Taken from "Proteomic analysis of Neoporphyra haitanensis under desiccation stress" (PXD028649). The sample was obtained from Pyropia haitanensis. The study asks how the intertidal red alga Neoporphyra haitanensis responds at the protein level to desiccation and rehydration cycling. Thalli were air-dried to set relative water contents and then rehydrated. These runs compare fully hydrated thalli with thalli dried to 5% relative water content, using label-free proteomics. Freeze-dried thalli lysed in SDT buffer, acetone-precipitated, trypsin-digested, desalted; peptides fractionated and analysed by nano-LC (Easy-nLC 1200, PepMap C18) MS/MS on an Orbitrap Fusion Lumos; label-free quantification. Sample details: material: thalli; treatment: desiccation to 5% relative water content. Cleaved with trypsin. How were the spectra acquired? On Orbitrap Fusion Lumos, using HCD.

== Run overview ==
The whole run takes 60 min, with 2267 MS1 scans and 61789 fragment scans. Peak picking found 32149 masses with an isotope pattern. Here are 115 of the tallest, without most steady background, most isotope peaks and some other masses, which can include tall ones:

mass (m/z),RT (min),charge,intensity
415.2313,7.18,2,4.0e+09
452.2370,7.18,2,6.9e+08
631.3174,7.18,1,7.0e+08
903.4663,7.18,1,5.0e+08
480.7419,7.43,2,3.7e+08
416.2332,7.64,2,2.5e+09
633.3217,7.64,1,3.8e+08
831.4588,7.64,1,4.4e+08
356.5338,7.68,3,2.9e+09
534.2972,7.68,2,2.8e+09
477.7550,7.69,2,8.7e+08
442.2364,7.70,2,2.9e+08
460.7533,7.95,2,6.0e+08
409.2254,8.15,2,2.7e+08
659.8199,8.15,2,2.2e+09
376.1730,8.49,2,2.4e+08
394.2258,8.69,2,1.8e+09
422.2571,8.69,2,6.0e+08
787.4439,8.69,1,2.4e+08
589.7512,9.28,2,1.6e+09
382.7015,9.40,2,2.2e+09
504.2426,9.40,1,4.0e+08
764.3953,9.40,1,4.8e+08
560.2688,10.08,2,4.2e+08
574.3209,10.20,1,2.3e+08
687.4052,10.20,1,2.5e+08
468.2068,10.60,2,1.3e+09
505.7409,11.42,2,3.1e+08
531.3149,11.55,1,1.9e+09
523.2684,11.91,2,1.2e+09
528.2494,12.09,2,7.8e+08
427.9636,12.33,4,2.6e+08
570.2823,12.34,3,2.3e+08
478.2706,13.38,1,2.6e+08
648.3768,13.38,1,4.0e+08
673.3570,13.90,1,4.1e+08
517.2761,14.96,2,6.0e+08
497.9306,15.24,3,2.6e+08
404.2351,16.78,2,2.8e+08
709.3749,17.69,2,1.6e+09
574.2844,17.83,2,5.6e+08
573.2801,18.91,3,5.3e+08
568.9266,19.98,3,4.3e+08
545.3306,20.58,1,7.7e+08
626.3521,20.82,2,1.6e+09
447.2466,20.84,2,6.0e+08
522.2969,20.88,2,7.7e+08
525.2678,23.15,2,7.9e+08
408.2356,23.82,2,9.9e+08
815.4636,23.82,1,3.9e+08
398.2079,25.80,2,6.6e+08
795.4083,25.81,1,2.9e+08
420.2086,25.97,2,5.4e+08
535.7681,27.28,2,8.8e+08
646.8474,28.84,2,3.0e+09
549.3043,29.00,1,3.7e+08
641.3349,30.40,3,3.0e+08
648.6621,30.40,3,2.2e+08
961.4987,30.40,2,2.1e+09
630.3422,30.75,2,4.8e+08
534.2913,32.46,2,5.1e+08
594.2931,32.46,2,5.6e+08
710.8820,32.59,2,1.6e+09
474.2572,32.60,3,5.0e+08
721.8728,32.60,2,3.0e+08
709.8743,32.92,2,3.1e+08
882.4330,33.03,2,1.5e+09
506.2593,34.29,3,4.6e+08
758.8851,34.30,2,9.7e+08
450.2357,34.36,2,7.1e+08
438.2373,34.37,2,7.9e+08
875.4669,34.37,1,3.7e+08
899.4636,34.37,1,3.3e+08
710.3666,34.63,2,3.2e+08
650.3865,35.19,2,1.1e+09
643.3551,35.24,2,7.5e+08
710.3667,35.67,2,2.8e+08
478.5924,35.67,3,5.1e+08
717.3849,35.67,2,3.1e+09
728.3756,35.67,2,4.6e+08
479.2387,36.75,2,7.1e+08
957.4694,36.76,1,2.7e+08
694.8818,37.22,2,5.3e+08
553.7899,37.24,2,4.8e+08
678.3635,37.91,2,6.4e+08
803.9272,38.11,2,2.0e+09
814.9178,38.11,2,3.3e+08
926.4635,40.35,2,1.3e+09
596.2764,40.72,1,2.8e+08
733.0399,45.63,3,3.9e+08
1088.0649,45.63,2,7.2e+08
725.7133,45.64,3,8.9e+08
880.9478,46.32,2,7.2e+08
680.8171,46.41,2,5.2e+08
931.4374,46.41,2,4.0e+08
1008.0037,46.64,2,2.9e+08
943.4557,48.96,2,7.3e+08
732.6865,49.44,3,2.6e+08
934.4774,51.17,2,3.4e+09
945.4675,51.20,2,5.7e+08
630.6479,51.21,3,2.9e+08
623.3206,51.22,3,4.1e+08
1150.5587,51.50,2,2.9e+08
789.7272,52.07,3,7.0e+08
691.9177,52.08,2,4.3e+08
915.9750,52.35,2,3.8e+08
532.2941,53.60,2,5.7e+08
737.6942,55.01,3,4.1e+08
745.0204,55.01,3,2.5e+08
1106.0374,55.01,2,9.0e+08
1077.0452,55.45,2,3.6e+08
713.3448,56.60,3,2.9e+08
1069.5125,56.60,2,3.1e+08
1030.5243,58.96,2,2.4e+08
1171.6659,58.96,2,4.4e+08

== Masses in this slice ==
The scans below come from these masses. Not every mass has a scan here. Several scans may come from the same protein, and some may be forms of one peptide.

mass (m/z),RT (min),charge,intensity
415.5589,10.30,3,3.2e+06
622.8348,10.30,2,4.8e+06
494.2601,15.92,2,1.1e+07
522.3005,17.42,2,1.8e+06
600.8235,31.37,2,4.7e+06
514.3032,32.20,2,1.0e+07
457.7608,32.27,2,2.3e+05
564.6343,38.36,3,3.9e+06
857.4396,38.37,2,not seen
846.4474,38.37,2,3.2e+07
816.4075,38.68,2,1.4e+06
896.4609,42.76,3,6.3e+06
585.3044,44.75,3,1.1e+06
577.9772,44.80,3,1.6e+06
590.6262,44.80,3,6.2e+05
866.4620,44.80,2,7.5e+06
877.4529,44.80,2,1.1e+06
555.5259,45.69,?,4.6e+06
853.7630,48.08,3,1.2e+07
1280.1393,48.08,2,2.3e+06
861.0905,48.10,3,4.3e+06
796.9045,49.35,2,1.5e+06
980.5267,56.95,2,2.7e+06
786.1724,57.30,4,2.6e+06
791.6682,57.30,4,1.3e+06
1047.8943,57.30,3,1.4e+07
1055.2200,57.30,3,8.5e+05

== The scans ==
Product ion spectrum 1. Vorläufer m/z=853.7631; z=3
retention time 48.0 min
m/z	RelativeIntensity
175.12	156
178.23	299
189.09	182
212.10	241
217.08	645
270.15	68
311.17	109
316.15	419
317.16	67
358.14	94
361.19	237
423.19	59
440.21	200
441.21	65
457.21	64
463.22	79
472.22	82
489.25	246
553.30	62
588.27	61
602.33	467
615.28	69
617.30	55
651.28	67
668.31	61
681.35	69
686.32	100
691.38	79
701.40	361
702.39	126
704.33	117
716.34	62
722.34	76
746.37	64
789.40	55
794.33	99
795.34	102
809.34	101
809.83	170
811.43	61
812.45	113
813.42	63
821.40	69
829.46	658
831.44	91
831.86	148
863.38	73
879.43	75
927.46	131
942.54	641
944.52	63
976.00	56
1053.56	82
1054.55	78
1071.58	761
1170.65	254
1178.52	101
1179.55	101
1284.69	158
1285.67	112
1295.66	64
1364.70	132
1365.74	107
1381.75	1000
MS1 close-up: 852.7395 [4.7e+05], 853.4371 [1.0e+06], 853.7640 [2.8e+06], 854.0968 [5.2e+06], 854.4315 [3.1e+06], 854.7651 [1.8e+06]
Leading candidate: SEVFSTAVDNQPNVEIQVLQGER [99%]
Source protein: Chaperone protein dnaK (dnaK, Q06W39, Pyropia haitanensis)
Peak assignments:
175.12 → y(1) +R
361.19 → y(3) +GE
489.25 → y(4) +Q
602.33 → y(5) +L
701.40 → y(6) +V
829.46 → y(7) +Q
942.54 → y(8) +I
1071.58 → y(9) +E
1170.65 → y(10) +V
1284.69 → y(11) +N
1381.75 → y(12) +P
691.38 → y(12)(2+)
217.08 → b(2) +SE
316.15 → b(3) +V
463.22 → b(4) +F
722.34 → b(7) +STA
821.40 → b(8) +V
1178.52 → b(11) +DNQ
1053.56 → y(9)-18
1054.55 → y(9)-17
704.33 → b(7)-18
189.09 → a(2)
212.10 → internal-PN
311.17 → internal-PNV
358.14 → internal-DNQ
440.21 → internal-PNVE
553.30 → internal-PNVEI

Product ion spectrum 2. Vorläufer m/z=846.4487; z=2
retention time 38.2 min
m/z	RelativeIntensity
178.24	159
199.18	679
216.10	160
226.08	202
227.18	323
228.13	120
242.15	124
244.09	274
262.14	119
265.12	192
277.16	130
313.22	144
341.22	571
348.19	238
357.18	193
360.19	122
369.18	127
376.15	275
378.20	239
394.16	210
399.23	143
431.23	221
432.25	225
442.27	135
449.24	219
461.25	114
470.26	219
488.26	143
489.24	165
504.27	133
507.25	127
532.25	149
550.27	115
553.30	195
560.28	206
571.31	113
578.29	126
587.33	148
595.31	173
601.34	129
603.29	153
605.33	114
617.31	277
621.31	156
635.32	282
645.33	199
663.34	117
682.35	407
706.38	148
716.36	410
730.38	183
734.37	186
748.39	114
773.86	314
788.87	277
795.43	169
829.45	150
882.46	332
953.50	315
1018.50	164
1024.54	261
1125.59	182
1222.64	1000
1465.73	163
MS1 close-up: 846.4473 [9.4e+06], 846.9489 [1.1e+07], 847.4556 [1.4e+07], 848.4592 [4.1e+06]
Leading candidate: IINEPTAASLSYGLDK [99%]
Source protein: a variant or close relative of Chaperone protein dnaK (dnaK, Q06W39, Pyropia haitanensis)
Peak assignments:
262.14 → y(2) +DK
432.25 → y(4) +GL
595.31 → y(5) +Y
682.35 → y(6) +S
795.43 → y(7) +L
882.46 → y(8) +S
953.50 → y(9) +A
1024.54 → y(10) +A
1125.59 → y(11) +T
1222.64 → y(12) +P
1465.73 → y(14) +NE
227.18 → b(2) +II
341.22 → b(3) +N
470.26 → b(4) +E
578.29 → y(5)-17
504.27 → y(10)-17(2+)
199.18 → a(2)
313.22 → a(3)
442.27 → a(4)
357.18 → internal-INE

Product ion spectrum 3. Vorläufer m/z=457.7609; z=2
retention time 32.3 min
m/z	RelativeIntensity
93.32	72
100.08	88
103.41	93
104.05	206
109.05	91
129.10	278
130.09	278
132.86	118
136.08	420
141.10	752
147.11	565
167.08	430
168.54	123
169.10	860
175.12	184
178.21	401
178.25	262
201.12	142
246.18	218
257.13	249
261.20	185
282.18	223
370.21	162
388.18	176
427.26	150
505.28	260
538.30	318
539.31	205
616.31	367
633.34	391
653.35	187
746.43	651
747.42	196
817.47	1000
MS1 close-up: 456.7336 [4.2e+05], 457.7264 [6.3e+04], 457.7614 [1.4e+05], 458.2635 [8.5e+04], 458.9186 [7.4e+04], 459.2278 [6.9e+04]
Leading candidate: PAIQQMVK [99%]
Source protein: Chaperone protein dnaK (dnaK, Q06W39, Pyropia haitanensis)
Peak assignments:
147.11 → y(1) +K
246.18 → y(2) +V
505.28 → y(4) +QM
633.34 → y(5) +Q
746.43 → y(6) +I
817.47 → y(7) +A
169.10 → b(2) +PA
282.18 → b(3) +I
538.30 → b(5) +QQ
129.10 → y(1)-18
130.09 → y(1)-17
616.31 → y(5)-17
141.10 → a(2)
257.13 → internal-QQ
104.05 → immonium M

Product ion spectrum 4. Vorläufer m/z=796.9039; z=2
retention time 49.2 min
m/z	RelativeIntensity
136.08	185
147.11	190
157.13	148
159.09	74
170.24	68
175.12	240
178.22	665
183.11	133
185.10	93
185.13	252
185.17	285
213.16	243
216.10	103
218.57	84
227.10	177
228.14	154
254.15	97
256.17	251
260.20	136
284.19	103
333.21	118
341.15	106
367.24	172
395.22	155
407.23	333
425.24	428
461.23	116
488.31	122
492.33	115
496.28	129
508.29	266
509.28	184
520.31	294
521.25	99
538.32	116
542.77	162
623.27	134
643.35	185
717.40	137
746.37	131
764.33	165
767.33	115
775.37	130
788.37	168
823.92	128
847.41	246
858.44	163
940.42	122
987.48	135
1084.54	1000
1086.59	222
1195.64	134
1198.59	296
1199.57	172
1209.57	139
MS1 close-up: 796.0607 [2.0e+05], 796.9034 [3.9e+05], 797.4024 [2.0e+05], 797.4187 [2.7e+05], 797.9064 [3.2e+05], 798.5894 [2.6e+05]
Leading candidate: (pyro)-QAVINPENTFYSVK [99%]
Source protein: Chaperone protein dnaK (dnaK, Q06W39, Pyropia haitanensis)
Peak assignments:
147.11 → y(1) +K
333.21 → y(3) +SV
496.28 → y(4) +Y
643.35 → y(5) +F
858.44 → y(7) +NT
987.48 → y(8) +E
1084.54 → y(9) +P
542.77 → y(9)(2+)
1198.59 → y(10) +N
395.22 → b(4)
254.15 → a(3)
367.24 → a(4)
788.37 → precursor-17(2+)
136.08 → immonium Y

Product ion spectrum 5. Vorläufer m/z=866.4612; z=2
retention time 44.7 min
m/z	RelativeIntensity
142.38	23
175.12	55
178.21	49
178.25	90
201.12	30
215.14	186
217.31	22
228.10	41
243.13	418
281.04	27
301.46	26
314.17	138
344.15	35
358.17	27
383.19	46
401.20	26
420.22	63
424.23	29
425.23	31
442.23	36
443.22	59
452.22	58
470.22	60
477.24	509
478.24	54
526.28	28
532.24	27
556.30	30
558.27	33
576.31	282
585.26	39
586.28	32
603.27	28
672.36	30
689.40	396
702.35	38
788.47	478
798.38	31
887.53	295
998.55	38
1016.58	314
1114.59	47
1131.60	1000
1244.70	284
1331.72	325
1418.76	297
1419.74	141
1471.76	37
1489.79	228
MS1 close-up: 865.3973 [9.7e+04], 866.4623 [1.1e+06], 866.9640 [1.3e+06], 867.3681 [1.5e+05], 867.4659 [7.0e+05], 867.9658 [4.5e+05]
Leading candidate: LEASSIDEVVLVGGSTR [99%]
Source protein: Chaperone protein dnaK (dnaK, Q06W39, Pyropia haitanensis)
Peak assignments:
175.12 → y(1) +R
420.22 → y(4) +GST
477.24 → y(5) +G
576.31 → y(6) +V
689.40 → y(7) +L
788.47 → y(8) +V
887.53 → y(9) +V
1016.58 → y(10) +E
1131.60 → y(11) +D
1244.70 → y(12) +I
1331.72 → y(13) +S
1418.76 → y(14) +S
1489.79 → y(15) +A
243.13 → b(2) +LE
314.17 → b(3) +A
401.20 → b(4) +S
1114.59 → y(11)-17
1471.76 → y(15)-18
383.19 → b(4)-18
470.22 → b(5)-18
215.14 → a(2)
201.12 → internal-SI
344.15 → internal-DEV
443.22 → internal-DEVV

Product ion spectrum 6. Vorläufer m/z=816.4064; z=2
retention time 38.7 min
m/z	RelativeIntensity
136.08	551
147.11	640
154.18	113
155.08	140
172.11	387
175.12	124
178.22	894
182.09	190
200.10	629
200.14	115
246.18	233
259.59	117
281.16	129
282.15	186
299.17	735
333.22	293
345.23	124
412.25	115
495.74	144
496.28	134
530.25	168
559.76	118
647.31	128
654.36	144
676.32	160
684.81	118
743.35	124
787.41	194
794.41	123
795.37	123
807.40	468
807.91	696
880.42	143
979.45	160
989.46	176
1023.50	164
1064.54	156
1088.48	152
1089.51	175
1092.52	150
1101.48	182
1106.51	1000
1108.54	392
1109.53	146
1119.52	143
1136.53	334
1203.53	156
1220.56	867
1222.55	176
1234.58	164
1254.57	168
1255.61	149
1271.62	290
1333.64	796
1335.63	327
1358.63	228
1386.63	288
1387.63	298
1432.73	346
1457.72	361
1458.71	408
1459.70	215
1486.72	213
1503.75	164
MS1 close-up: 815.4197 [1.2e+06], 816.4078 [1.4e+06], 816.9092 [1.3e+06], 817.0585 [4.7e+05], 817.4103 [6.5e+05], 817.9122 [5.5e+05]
Against scan 4, this peptide measures about 39.00 Da heavier. The peaks in common include that scan's y(1), y(3) and y(4).
Leading candidate: QAVINPENTFYSVK and a sodium ion in place of a proton (+21.982 Da), position not fixed by the fragments [90%]
Source protein: Chaperone protein dnaK (dnaK, Q06W39, Pyropia haitanensis)
Peak assignments:
147.11 → y(1) +K
246.18 → y(2) +V
333.22 → y(3) +S
496.28 → y(4) +Y
1106.51 → y(9)
1220.56 → y(10) +N
1333.64 → y(11) +I
1432.73 → y(12) +V
1503.75 → y(13) +A
200.10 → b(2) +QA
299.17 → b(3) +V
412.25 → b(4) +I
989.46 → b(9)
1136.53 → b(10) +F
1386.63 → b(12) +YS
1203.53 → y(10)-17
1486.72 → y(13)-17
182.09 → b(2)-18
281.16 → b(3)-18
1119.52 → b(10)-17
172.11 → a(2)
1108.54 → a(10)
1358.63 → a(12)
807.40 → precursor-18(2+)
807.91 → precursor-17(2+)
136.08 → immonium Y
1387.63 → b(12) M+1

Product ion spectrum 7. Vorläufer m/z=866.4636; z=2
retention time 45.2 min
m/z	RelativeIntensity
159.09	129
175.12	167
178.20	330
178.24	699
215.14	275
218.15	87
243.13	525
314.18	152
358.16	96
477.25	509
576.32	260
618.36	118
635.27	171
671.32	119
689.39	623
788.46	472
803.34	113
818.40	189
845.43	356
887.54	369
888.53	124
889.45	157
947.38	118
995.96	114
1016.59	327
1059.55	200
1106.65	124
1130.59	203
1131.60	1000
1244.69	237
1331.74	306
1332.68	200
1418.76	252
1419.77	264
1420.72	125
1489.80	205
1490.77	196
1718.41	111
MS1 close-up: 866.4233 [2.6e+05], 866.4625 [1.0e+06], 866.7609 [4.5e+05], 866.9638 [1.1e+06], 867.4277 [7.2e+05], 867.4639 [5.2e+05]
The same precursor as scan 5. Recurring here: that scan's y(8), y(9), y(10), y(11), y(12), y(13), y(14) and y(15).
Leading candidate: LEASSIDEVVLVGGSTR [99%]
Source protein: Chaperone protein dnaK (dnaK, Q06W39, Pyropia haitanensis)
Peak assignments:
175.12 → y(1) +R
477.25 → y(5)
576.32 → y(6) +V
689.39 → y(7) +L
788.46 → y(8) +V
887.54 → y(9) +V
1016.59 → y(10) +E
1131.60 → y(11) +D
1244.69 → y(12) +I
1331.74 → y(13) +S
1418.76 → y(14) +S
1489.80 → y(15) +A
243.13 → b(2) +LE
314.18 → b(3) +A
215.14 → a(2)
1419.77 → y(14) M+1

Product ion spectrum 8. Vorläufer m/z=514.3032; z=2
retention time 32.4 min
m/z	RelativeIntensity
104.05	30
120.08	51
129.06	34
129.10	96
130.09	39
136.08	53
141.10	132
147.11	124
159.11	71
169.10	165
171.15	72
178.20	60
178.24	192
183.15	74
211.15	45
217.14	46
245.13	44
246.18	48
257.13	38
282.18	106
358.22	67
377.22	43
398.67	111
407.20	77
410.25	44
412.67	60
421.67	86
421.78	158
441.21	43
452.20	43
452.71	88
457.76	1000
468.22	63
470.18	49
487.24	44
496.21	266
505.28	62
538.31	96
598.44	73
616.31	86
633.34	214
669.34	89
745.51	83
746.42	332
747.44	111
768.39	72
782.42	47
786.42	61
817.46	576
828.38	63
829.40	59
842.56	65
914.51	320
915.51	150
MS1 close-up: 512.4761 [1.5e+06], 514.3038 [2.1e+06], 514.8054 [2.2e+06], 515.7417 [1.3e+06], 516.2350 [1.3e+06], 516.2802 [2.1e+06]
Against scan 3, the neutral mass is about 113.08 Da heavier. Shared peaks include that scan's y(1), y(2), y(4), y(5), y(6) and y(7). Moved by the same mass: scan 3's b(2) to 282.18 (b(3) here).
Leading candidate: IPAIQQMVK [99%]
Source protein: Chaperone protein dnaK (dnaK, Q06W39, Pyropia haitanensis)
Peak assignments:
147.11 → y(1) +K
246.18 → y(2) +V
377.22 → y(3) +M
505.28 → y(4) +Q
633.34 → y(5) +Q
746.42 → y(6) +I
817.46 → y(7) +A
914.51 → y(8) +P
457.76 → y(8)(2+)
211.15 → b(2) +IP
282.18 → b(3) +A
782.42 → b(7)
129.10 → y(1)-18
130.09 → y(1)-17
616.31 → y(5)-17
183.15 → a(2)
141.10 → internal-PA-28
169.10 → internal-PA
257.13 → internal-QQ
104.05 → immonium M

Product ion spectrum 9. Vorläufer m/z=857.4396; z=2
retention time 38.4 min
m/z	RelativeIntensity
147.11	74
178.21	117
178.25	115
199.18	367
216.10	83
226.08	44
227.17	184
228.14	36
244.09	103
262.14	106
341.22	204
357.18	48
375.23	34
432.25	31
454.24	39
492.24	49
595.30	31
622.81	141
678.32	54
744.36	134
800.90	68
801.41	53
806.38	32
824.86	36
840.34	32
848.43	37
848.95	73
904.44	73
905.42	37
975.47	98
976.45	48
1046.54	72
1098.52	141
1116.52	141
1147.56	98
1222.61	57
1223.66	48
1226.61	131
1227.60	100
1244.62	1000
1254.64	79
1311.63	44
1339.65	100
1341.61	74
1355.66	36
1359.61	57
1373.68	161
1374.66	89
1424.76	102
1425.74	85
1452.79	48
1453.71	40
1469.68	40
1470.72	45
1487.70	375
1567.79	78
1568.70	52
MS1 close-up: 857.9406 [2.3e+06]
Leading candidate: unknown

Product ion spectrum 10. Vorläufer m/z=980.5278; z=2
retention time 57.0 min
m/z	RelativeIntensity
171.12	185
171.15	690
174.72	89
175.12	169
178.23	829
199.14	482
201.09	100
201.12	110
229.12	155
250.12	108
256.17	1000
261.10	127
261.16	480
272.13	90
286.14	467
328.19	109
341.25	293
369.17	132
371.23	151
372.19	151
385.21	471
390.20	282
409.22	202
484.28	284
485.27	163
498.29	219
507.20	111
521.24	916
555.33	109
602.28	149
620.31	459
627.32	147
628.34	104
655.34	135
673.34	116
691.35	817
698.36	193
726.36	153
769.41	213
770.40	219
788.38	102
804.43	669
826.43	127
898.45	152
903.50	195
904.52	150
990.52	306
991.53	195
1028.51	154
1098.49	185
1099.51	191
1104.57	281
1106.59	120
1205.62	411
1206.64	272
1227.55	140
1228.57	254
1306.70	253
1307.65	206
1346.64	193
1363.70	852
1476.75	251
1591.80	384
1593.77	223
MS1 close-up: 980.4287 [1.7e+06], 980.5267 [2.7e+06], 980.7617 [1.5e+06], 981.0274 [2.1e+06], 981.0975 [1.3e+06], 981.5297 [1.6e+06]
Leading candidate: VVGIDLGTTNSVIAVMEGGK [99%]
Source protein: Chaperone protein dnaK (dnaK, Q06W39, Pyropia haitanensis)
Peak assignments:
261.16 → y(3) +GGK
390.20 → y(4) +E
521.24 → y(5) +M
620.31 → y(6) +V
691.35 → y(7) +A
804.43 → y(8) +I
903.50 → y(9) +V
990.52 → y(10) +S
1104.57 → y(11) +N
1205.62 → y(12) +T
1363.70 → y(14) +GT
1476.75 → y(15) +L
1591.80 → y(16) +D
199.14 → b(2) +VV
256.17 → b(3) +G
484.28 → b(5) +ID
372.19 → y(4)-18
673.34 → y(7)-18
1346.64 → y(14)-17
171.15 → a(2)
201.12 → internal-ID-28
229.12 → internal-ID
286.14 → internal-GID
371.23 → internal-SVIA
385.21 → internal-VGID

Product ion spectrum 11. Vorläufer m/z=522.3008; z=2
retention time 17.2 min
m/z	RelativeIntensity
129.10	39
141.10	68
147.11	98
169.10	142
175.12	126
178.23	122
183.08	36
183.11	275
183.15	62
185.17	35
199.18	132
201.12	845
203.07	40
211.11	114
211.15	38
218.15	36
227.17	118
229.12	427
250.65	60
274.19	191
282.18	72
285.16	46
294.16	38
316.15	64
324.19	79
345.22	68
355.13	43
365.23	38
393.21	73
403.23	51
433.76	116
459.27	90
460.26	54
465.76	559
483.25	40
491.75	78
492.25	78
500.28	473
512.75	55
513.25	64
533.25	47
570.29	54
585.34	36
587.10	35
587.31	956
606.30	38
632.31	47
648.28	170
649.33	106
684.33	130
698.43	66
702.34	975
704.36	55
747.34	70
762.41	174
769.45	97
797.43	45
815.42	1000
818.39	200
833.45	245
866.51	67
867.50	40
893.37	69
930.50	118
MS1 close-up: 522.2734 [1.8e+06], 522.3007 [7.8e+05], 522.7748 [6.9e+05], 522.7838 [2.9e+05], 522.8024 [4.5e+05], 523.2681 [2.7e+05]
Compared with scan 8, this peptide measures about 16.00 Da heavier. Shared peaks include scan 8's b(2), b(3) and y(1). Moved by the same mass: that scan's y(3) to 393.21, y(5) to 649.33, y(6) to 762.41, y(7) to 833.45, y(8) to 930.50.
Leading candidate: IPAIQQM(ox)VK [99%]
Source protein: Chaperone protein dnaK (dnaK, Q06W39, Pyropia haitanensis)
Peak assignments:
147.11 → y(1) +K
393.21 → y(3) +M(ox)V
649.33 → y(5) +QQ
762.41 → y(6) +I
833.45 → y(7) +A
930.50 → y(8) +P
465.76 → y(8)(2+)
211.15 → b(2) +IP
282.18 → b(3) +A
632.31 → y(5)-17
769.45 → y(7)-64
866.51 → y(8)-64
433.76 → y(8)-64(2+)
183.15 → a(2)

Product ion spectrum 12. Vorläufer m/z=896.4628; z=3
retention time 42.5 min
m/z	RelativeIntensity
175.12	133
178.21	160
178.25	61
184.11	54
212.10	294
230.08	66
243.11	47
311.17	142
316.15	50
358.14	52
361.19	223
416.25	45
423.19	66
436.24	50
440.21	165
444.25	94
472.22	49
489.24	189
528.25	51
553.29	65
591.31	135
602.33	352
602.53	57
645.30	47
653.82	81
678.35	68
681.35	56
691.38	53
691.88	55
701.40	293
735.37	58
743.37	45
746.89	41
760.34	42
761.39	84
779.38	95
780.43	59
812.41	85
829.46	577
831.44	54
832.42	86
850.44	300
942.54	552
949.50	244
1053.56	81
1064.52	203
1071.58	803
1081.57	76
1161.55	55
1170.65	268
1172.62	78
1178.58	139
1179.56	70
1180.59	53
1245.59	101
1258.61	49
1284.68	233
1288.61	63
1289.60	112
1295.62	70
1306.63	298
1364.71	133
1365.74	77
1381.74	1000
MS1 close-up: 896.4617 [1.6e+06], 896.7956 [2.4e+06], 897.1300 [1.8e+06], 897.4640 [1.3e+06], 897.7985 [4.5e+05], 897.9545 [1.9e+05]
Against scan 1, the neutral mass is about 128.10 Da heavier. Recurring here: that scan's y(6), y(7), y(8), y(9), y(10), y(11), y(12) and y(12)(2+). Moved by the same mass: scan 1's b(3) to 444.25 (b(4) here), b(4) to 591.31 (b(5) here), b(7) to 850.44 (b(8) here), b(8) to 949.50 (b(9) here), b(11) to 1306.63 (b(12) here).
Leading candidate: KSEVFSTAVDNQPNVEIQVLQGER [99%]
Source protein: Chaperone protein dnaK (dnaK, Q06W39, Pyropia haitanensis)
Peak assignments:
175.12 → y(1) +R
361.19 → y(3) +GE
489.24 → y(4) +Q
602.33 → y(5) +L
701.40 → y(6) +V
829.46 → y(7) +Q
942.54 → y(8) +I
1071.58 → y(9) +E
1170.65 → y(10) +V
1284.68 → y(11) +N
1381.74 → y(12) +P
691.38 → y(12)(2+)
812.41 → y(14)(2+) +NQ
444.25 → b(4)
591.31 → b(5) +F
678.35 → b(6) +S
779.38 → b(7) +T
850.44 → b(8) +A
949.50 → b(9) +V
1064.52 → b(10) +D
1178.58 → b(11) +N
1306.63 → b(12) +Q
653.82 → b(12)(2+)
472.22 → y(4)-17
1053.56 → y(9)-18
1364.71 → y(12)-17
746.89 → y(13)-17(2+)
761.39 → b(7)-18
832.42 → b(8)-18
1161.55 → b(11)-17
1288.61 → b(12)-18
1289.60 → b(12)-17
645.30 → b(12)-17(2+)
416.25 → a(4)
184.11 → internal-PN-28
212.10 → internal-PN
230.08 → internal-DN
243.11 → internal-NQ
311.17 → internal-PNV
316.15 → internal-SEV
358.14 → internal-DNQ
440.21 → internal-PNVE
691.88 → y(12)(2+) M+1

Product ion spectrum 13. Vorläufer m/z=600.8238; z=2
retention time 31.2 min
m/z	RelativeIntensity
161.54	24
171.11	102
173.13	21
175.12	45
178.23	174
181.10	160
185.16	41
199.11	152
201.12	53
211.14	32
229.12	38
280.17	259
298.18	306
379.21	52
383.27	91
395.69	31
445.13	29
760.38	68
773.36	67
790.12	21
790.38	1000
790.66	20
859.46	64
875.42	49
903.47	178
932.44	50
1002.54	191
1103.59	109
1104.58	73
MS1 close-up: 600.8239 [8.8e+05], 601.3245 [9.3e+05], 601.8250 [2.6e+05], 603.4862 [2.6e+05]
Leading candidate: PTVIPNAEGFR [99%]
Source protein: Chaperone protein dnaK (dnaK, Q06W39, Pyropia haitanensis)
Peak assignments:
175.12 → y(1) +R
379.21 → y(3) +GF
790.38 → y(7)
395.69 → y(7)(2+)
903.47 → y(8) +I
1002.54 → y(9) +V
1103.59 → y(10) +T
199.11 → b(2) +PT
298.18 → b(3) +V
773.36 → y(7)-17
181.10 → b(2)-18
280.17 → b(3)-18
171.11 → a(2)
173.13 → internal-TV-28
201.12 → internal-TV
211.14 → internal-IP

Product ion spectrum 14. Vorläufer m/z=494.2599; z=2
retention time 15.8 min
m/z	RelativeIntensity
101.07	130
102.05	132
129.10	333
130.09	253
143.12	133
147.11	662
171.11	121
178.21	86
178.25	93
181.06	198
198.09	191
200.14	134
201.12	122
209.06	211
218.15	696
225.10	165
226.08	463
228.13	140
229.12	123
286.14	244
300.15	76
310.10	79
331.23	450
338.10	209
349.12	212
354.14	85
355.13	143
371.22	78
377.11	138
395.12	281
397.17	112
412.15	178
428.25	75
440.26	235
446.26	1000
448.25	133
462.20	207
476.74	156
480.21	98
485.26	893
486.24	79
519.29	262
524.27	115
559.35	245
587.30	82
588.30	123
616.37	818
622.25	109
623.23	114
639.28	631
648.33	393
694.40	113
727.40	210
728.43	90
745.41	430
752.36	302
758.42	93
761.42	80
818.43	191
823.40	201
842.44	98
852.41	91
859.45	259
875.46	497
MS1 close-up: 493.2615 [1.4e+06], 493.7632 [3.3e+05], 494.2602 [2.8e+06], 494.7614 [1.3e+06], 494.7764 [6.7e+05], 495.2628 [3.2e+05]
Leading candidate: QNEGIDLAK [99%]
Source protein: Chaperone protein dnaK (dnaK, Q06W39, Pyropia haitanensis)
Peak assignments:
147.11 → y(1) +K
218.15 → y(2) +A
331.23 → y(3) +L
446.26 → y(4) +D
559.35 → y(5) +I
616.37 → y(6) +G
745.41 → y(7) +E
859.45 → y(8) +N
129.10 → y(1)-18
130.09 → y(1)-17
200.14 → y(2)-18
201.12 → y(2)-17
428.25 → y(4)-18
727.40 → y(7)-18
842.44 → y(8)-17
225.10 → b(2)-18
226.08 → b(2)-17
354.14 → b(3)-18
355.13 → b(3)-17
412.15 → b(4)-17
639.28 → b(6)-18
752.36 → b(7)-18
823.40 → b(8)-18
101.07 → a(1)
485.26 → precursor-18(2+)
143.12 → internal-GI-28
171.11 → internal-GI
229.12 → internal-ID
286.14 → internal-GID
300.15 → internal-EGI
102.05 → immonium E

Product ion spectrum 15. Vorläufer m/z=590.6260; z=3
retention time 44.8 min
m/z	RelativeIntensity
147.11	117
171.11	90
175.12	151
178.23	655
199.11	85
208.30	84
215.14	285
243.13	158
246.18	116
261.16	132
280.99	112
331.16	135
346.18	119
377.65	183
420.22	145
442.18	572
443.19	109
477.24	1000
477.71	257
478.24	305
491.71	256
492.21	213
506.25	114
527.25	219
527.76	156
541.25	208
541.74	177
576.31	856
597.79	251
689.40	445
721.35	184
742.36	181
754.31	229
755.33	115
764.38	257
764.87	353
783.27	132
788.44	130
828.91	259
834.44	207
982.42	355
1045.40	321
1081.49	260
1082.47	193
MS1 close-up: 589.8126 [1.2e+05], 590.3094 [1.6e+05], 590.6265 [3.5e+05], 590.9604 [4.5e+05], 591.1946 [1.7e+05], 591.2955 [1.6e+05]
Against scan 7, this peptide measures about 37.94 Da heavier. The peaks in common include that scan's b(2), y(1), y(5), y(6) and y(7).
Leading candidate: LEASSIDEVVLVGGSTR plus a calcium ion in place of two protons (+37.947 Da), site not determined [90%]
Source protein: Chaperone protein dnaK (dnaK, Q06W39, Pyropia haitanensis)
Peak assignments:
175.12 → y(1) +R
420.22 → y(4) +GST
477.24 → y(5) +G
576.31 → y(6) +V
689.40 → y(7) +L
764.38 → y(15)(2+)
243.13 → b(2) +LE
754.31 → b(7)
982.42 → b(9) +EV
346.18 → y(3)-17
215.14 → a(2)

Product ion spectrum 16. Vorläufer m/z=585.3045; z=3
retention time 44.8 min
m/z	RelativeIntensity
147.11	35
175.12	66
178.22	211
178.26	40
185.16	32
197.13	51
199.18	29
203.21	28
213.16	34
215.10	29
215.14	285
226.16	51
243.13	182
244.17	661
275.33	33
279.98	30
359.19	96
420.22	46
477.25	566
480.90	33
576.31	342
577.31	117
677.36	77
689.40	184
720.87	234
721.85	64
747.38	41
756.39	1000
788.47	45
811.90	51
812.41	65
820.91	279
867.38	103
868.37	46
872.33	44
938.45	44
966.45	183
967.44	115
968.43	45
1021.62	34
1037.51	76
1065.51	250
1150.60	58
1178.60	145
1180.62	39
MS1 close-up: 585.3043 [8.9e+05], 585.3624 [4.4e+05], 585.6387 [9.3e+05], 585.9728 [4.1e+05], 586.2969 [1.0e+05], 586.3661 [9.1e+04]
Against scan 7, this peptide measures about 21.98 Da heavier. Recurring here: that scan's b(2), y(1), y(5), y(6), y(7) and y(8).
Leading candidate: LEASSIDEVVLVGGSTR plus a sodium ion in place of a proton (+21.982 Da), site not determined [90%]
Source protein: Chaperone protein dnaK (dnaK, Q06W39, Pyropia haitanensis)
Peak assignments:
175.12 → y(1) +R
420.22 → y(4) +GST
477.25 → y(5) +G
576.31 → y(6) +V
689.40 → y(7) +L
788.47 → y(8) +V
577.31 → y(11)(2+) +D(na)EV
677.36 → y(13)(2+) +SI
720.87 → y(14)(2+) +S
756.39 → y(15)(2+) +A
820.91 → y(16)(2+) +E
243.13 → b(2) +LE
867.38 → b(8)
966.45 → b(9) +V
1065.51 → b(10) +V
1178.60 → b(11) +L
747.38 → y(15)-18(2+)
811.90 → y(16)-18(2+)
812.41 → y(16)-17(2+)
215.14 → a(2)
938.45 → a(9)
1150.60 → a(11)
359.19 → internal-ASSI

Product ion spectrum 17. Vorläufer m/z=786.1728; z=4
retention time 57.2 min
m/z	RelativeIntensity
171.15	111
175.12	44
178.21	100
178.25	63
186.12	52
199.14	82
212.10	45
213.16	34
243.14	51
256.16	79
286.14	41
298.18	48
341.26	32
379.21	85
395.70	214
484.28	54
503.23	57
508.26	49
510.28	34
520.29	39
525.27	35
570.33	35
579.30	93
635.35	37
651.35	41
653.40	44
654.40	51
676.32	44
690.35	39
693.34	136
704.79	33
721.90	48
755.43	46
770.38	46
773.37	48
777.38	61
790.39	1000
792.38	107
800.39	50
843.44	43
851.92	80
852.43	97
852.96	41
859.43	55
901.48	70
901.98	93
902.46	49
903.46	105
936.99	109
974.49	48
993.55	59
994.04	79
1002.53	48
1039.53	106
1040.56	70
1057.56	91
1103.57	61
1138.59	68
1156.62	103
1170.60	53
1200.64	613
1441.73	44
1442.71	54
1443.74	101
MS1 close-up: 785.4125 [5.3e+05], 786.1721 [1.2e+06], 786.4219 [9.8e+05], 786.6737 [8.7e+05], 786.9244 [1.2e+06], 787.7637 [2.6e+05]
Relative to scan 10, this peptide measures about 1181.62 Da heavier. Shared peaks include that scan's b(2), b(3) and b(5).
Leading candidate: VVGIDLGTTNSVIAVMEGGKPTVIPNAEGFR [99%]
Source protein: Chaperone protein dnaK (dnaK, Q06W39, Pyropia haitanensis)
Peak assignments:
175.12 → y(1) +R
379.21 → y(3) +GF
508.26 → y(4) +E
579.30 → y(5) +A
693.34 → y(6) +N
790.39 → y(7) +P
395.70 → y(7)(2+)
903.46 → y(8) +I
1002.53 → y(9) +V
1103.57 → y(10) +T
1200.64 → y(11) +P
721.90 → y(14)(2+) +GGK
851.92 → y(16)(2+) +ME
901.48 → y(17)(2+) +V
936.99 → y(18)(2+) +A
993.55 → y(19)(2+) +I
1443.74 → y(28)(2+)
199.14 → b(2) +VV
256.16 → b(3) +G
484.28 → b(5) +ID
755.43 → b(8) +LGT
1057.56 → b(11) +TNS
1156.62 → b(12) +V
676.32 → y(6)-17
773.37 → y(7)-17
1039.53 → b(11)-18
1138.59 → b(12)-18
171.15 → a(2)
212.10 → internal-PN
213.16 → internal-VI
286.14 → internal-GID
298.18 → internal-PTV
994.04 → y(19)(2+) M+1

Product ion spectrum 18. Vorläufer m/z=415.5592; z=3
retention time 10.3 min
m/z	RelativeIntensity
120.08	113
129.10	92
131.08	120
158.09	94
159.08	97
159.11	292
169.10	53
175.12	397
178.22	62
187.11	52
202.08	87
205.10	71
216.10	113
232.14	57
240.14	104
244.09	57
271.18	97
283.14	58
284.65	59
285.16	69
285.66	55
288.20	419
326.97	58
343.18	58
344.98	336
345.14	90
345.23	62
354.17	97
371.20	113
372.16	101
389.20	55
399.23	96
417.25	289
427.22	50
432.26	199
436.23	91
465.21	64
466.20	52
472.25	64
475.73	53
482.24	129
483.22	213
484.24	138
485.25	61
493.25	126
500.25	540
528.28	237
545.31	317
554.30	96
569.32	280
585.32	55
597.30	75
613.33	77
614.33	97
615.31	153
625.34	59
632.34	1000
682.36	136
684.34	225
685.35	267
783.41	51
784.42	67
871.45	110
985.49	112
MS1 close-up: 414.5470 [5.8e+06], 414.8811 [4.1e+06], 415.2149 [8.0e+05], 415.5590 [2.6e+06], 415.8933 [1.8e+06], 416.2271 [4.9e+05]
Leading candidate: KQNEISQEIR [99%]
Source protein: Chaperone protein dnaK (dnaK, Q06W39, Pyropia haitanensis)
Peak assignments:
175.12 → y(1) +R
288.20 → y(2) +I
417.25 → y(3) +E
545.31 → y(4) +Q
632.34 → y(5) +S
371.20 → b(3) +KQN
500.25 → b(4) +E
613.33 → b(5) +I
158.09 → y(1)-17
271.18 → y(2)-17
399.23 → y(3)-18
528.28 → y(4)-17
614.33 → y(5)-18
615.31 → y(5)-17
240.14 → b(2)-17
120.08 → b(2)-18(2+)
354.17 → b(3)-17
482.24 → b(4)-18
483.22 → b(4)-17
682.36 → b(6)-18
472.25 → a(4)
216.10 → internal-SQ
244.09 → internal-NE
345.14 → internal-SQE
Likely also present: ASVNSVDHSIGR, 3+, precursor 414.55. Ions: b(2) 159.08, y(2) 232.14, y(3) 345.23, y(4) 432.26, y(5) 569.32, y(6) 684.34

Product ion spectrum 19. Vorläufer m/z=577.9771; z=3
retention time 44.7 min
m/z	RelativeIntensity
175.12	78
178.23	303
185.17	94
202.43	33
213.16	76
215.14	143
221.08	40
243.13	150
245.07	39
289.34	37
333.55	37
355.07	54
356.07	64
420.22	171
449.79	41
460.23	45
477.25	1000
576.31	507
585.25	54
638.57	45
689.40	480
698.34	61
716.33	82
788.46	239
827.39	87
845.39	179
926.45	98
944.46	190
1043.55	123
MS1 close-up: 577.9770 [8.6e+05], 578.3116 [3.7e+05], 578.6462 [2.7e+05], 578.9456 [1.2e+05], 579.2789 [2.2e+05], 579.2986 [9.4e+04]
The same neutral mass as scan 5, at another charge and at about the same time. Recurring here: scan 5's b(2), y(1), y(4), y(5), y(6), y(7) and y(8).
Leading candidate: LEASSIDEVVLVGGSTR [99%]
Source protein: Chaperone protein dnaK (dnaK, Q06W39, Pyropia haitanensis)
Peak assignments:
175.12 → y(1) +R
420.22 → y(4) +GST
477.25 → y(5) +G
576.31 → y(6) +V
689.40 → y(7) +L
788.46 → y(8) +V
243.13 → b(2) +LE
845.39 → b(8)
944.46 → b(9) +V
698.34 → b(7)-18
827.39 → b(8)-18
926.45 → b(9)-18
215.14 → a(2)
185.17 → internal-VL-28
213.16 → internal-VL

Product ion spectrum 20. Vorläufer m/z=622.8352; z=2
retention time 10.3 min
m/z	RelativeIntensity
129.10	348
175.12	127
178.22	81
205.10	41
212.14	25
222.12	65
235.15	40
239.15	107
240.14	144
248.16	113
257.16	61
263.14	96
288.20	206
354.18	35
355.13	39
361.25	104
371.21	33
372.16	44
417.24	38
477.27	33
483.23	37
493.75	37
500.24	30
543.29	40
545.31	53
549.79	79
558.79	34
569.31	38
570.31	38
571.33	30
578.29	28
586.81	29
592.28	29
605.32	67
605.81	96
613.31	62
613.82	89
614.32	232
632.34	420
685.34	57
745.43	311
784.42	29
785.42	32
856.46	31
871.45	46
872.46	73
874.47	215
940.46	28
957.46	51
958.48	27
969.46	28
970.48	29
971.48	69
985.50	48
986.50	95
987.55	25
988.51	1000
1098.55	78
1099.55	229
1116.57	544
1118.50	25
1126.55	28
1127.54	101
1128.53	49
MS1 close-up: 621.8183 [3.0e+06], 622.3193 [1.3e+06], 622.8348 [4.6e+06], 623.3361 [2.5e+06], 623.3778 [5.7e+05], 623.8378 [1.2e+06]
Same neutral mass as scan 18, at another charge and at about the same time. Recurring here: that scan's b(3), b(4), y(1), y(2), y(3), y(4) and y(5).
Leading candidate: KQNEISQEIR [99%]
Source protein: Chaperone protein dnaK (dnaK, Q06W39, Pyropia haitanensis)
Peak assignments:
175.12 → y(1) +R
288.20 → y(2) +I
417.24 → y(3) +E
545.31 → y(4) +Q
632.34 → y(5) +S
745.43 → y(6) +I
874.47 → y(7) +E
988.51 → y(8) +N
1116.57 → y(9) +Q
558.79 → y(9)(2+)
257.16 → b(2) +KQ
371.21 → b(3) +N
500.24 → b(4) +E
957.46 → b(8)
856.46 → y(7)-18
971.48 → y(8)-17
1098.55 → y(9)-18
1099.55 → y(9)-17
549.79 → y(9)-18(2+)
239.15 → b(2)-18
240.14 → b(2)-17
354.18 → b(3)-17
483.23 → b(4)-17
613.82 → precursor-18(2+)
614.32 → precursor-17(2+)

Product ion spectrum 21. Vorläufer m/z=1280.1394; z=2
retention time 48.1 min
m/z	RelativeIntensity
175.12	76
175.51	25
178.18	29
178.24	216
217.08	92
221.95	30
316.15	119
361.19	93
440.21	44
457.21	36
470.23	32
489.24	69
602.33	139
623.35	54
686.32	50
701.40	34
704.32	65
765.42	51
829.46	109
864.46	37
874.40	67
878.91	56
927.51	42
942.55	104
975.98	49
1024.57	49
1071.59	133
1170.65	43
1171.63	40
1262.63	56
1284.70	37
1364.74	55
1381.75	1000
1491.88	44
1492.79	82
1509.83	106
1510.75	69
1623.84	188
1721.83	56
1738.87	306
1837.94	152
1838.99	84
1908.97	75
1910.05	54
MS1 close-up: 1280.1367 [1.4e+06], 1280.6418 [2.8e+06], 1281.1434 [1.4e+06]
Same neutral mass as scan 1, in a different charge state and at about the same time. Recurring here: that scan's y(5), y(6), y(7), y(8), y(9), y(10), y(11) and y(12).
Leading candidate: SEVFSTAVDNQPNVEIQVLQGER [99%]
Source protein: Chaperone protein dnaK (dnaK, Q06W39, Pyropia haitanensis)
Peak assignments:
175.12 → y(1) +R
361.19 → y(3) +GE
489.24 → y(4) +Q
602.33 → y(5) +L
701.40 → y(6) +V
829.46 → y(7) +Q
942.55 → y(8) +I
1071.59 → y(9) +E
1170.65 → y(10) +V
1284.70 → y(11) +N
1381.75 → y(12) +P
1509.83 → y(13) +Q
1623.84 → y(14) +N
1738.87 → y(15) +D
1837.94 → y(16) +V
1908.97 → y(17) +A
217.08 → b(2) +SE
316.15 → b(3) +V
1364.74 → y(12)-17
1492.79 → y(13)-17
1721.83 → y(15)-17
704.32 → b(7)-18
457.21 → internal-VDNQ

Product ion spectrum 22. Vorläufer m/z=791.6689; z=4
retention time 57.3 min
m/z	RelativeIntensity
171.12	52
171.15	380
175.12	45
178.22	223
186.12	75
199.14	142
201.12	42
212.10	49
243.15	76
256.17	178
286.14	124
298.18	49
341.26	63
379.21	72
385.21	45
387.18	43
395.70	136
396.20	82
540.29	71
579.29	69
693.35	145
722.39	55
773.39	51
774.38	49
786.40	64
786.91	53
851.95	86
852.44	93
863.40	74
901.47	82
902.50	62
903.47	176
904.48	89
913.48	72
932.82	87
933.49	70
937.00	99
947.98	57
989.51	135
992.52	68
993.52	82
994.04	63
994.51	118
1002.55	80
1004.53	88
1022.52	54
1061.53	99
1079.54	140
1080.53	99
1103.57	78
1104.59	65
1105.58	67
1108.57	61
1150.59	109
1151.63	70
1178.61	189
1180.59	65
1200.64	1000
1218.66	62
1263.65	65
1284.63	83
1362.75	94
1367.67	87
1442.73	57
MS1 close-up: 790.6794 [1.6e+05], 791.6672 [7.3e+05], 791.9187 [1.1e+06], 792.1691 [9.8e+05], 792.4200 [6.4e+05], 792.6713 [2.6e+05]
Against scan 17, the neutral mass is about 21.98 Da heavier. Recurring here: scan 17's y(3), y(5), y(7)(2+), y(8), y(10), y(11), y(17)(2+) and y(18)(2+). Shifted by that mass: that scan's b(11) to 1079.54, b(12) to 1178.61.
Leading candidate: VVGIDLGTTNSVIAVMEGGKPTVIPNAEGFR with a sodium ion in place of a proton (+21.982 Da) (unlocalised) [90%]
Source protein: Chaperone protein dnaK (dnaK, Q06W39, Pyropia haitanensis)
Peak assignments:
175.12 → y(1) +R
379.21 → y(3) +GF
579.29 → y(5) +AE
395.70 → y(7)(2+) +PN
903.47 → y(8) +I
1002.55 → y(9) +V
1103.57 → y(10) +T
1200.64 → y(11) +P
786.40 → y(15)(2+)
851.95 → y(16)(2+) +M
901.47 → y(17)(2+) +V
937.00 → y(18)(2+) +A
993.52 → y(19)(2+) +I
199.14 → b(2) +VV
256.17 → b(3) +G
992.52 → b(10)
1079.54 → b(11) +S
1178.61 → b(12) +V
1362.75 → b(14) +IA
387.18 → y(7)-17(2+)
1061.53 → b(11)-18
1022.52 → b(21)-17(2+)
171.15 → a(2)
186.12 → internal-GK
201.12 → internal-TV
212.10 → internal-PN
243.15 → internal-GGK
298.18 → internal-PTV

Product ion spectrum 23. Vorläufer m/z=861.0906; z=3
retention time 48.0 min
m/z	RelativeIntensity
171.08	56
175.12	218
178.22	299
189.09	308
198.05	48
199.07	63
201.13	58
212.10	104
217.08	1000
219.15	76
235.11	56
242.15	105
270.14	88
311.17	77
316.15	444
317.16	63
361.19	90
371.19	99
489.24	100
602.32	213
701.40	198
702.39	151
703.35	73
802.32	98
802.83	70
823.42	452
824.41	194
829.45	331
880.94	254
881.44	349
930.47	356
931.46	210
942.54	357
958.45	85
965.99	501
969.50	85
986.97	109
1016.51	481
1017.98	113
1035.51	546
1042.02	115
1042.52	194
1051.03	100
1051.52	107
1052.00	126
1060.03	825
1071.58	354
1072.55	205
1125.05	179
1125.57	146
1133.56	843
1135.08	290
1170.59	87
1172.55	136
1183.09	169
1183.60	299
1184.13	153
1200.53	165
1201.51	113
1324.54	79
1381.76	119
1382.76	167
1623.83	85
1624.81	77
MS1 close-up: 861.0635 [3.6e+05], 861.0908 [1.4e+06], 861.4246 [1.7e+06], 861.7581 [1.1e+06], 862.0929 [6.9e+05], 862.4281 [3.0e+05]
Against scan 1, this peptide measures about 21.98 Da heavier. The peaks in common include scan 1's y(3), y(4), y(5), y(6), y(7), y(8), y(9) and y(12). Shifted by that mass: scan 1's b(11) to 1200.53.
Leading candidate: SEVFSTAVDNQPNVEIQVLQGER with a sodium ion in place of a proton (+21.982 Da) (unlocalised) [90%]
Source protein: Chaperone protein dnaK (dnaK, Q06W39, Pyropia haitanensis)
Peak assignments:
175.12 → y(1) +R
361.19 → y(3) +GE
489.24 → y(4) +Q
602.32 → y(5) +L
701.40 → y(6) +V
829.45 → y(7) +Q
942.54 → y(8) +I
1071.58 → y(9) +E
1381.76 → y(12) +PNV
1623.83 → y(14) +NQ
880.94 → y(15)(2+) +D(na)
930.47 → y(16)(2+) +V
965.99 → y(17)(2+) +A
1016.51 → y(18)(2+) +T
1060.03 → y(19)(2+) +S
1133.56 → y(20)(2+) +F
1183.09 → y(21)(2+) +V
217.08 → b(2) +SE
316.15 → b(3) +V
1200.53 → b(11)
1051.03 → y(19)-18(2+)
1051.52 → y(19)-17(2+)
1125.05 → y(20)-17(2+)
199.07 → b(2)-18
189.09 → a(2)
212.10 → internal-PN
371.19 → internal-EIQ
881.44 → y(15)(2+) M+1
1183.60 → y(21)(2+) M+1
1382.76 → y(12) M+1

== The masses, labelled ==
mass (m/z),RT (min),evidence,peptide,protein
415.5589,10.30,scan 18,KQNEISQEIR,dnaK
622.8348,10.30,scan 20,KQNEISQEIR,dnaK
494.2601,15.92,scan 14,QNEGIDLAK,dnaK
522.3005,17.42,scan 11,IPAIQQM(ox)VK,dnaK
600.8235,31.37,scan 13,PTVIPNAEGFR,dnaK
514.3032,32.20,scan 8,IPAIQQMVK,dnaK
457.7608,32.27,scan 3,PAIQQMVK,dnaK
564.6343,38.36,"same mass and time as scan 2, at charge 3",IINEPTAASLSYGLDK,a variant or close relative of dnaK
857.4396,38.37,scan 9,unassigned,-
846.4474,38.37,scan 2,IINEPTAASLSYGLDK,a variant or close relative of dnaK
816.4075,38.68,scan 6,"QAVINPENTFYSVK, carrying a sodium ion in place of a proton (+21.982 Da) at an undetermined site",dnaK
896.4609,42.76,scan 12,KSEVFSTAVDNQPNVEIQVLQGER,dnaK
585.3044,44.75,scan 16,LEASSIDEVVLVGGSTR with a sodium ion in place of a proton (+21.982 Da) (unlocalised),dnaK
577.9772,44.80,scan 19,LEASSIDEVVLVGGSTR,dnaK
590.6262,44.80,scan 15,"LEASSIDEVVLVGGSTR plus a calcium ion in place of two protons (+37.947 Da), site not determined",dnaK
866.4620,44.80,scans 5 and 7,LEASSIDEVVLVGGSTR,dnaK
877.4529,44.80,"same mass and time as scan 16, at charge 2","LEASSIDEVVLVGGSTR plus a sodium ion in place of a proton (+21.982 Da), site not determined",dnaK
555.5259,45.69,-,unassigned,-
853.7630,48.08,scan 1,SEVFSTAVDNQPNVEIQVLQGER,dnaK
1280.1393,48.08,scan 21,SEVFSTAVDNQPNVEIQVLQGER,dnaK
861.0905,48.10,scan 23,SEVFSTAVDNQPNVEIQVLQGER with a sodium ion in place of a proton (+21.982 Da) (unlocalised),dnaK
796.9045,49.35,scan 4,(pyro)-QAVINPENTFYSVK,dnaK
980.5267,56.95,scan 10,VVGIDLGTTNSVIAVMEGGK,dnaK
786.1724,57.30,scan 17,VVGIDLGTTNSVIAVMEGGKPTVIPNAEGFR,dnaK
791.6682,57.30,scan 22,VVGIDLGTTNSVIAVMEGGKPTVIPNAEGFR with a sodium ion in place of a proton (+21.982 Da) (unlocalised),dnaK
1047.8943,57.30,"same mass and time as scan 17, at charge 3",VVGIDLGTTNSVIAVMEGGKPTVIPNAEGFR,dnaK
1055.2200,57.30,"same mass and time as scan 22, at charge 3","VVGIDLGTTNSVIAVMEGGKPTVIPNAEGFR and a sodium ion in place of a proton (+21.982 Da), position not fixed by the fragments",dnaK

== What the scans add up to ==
- Scans 1, 2, 3, 4, 5, 6, 7, 8, 10, 11, 12, 13, 14, 15, 16, 17, 18, 19, 20, 21, 22 and 23: 12 peptides of Chaperone protein dnaK (dnaK, Q06W39, Pyropia haitanensis) or of its close relatives.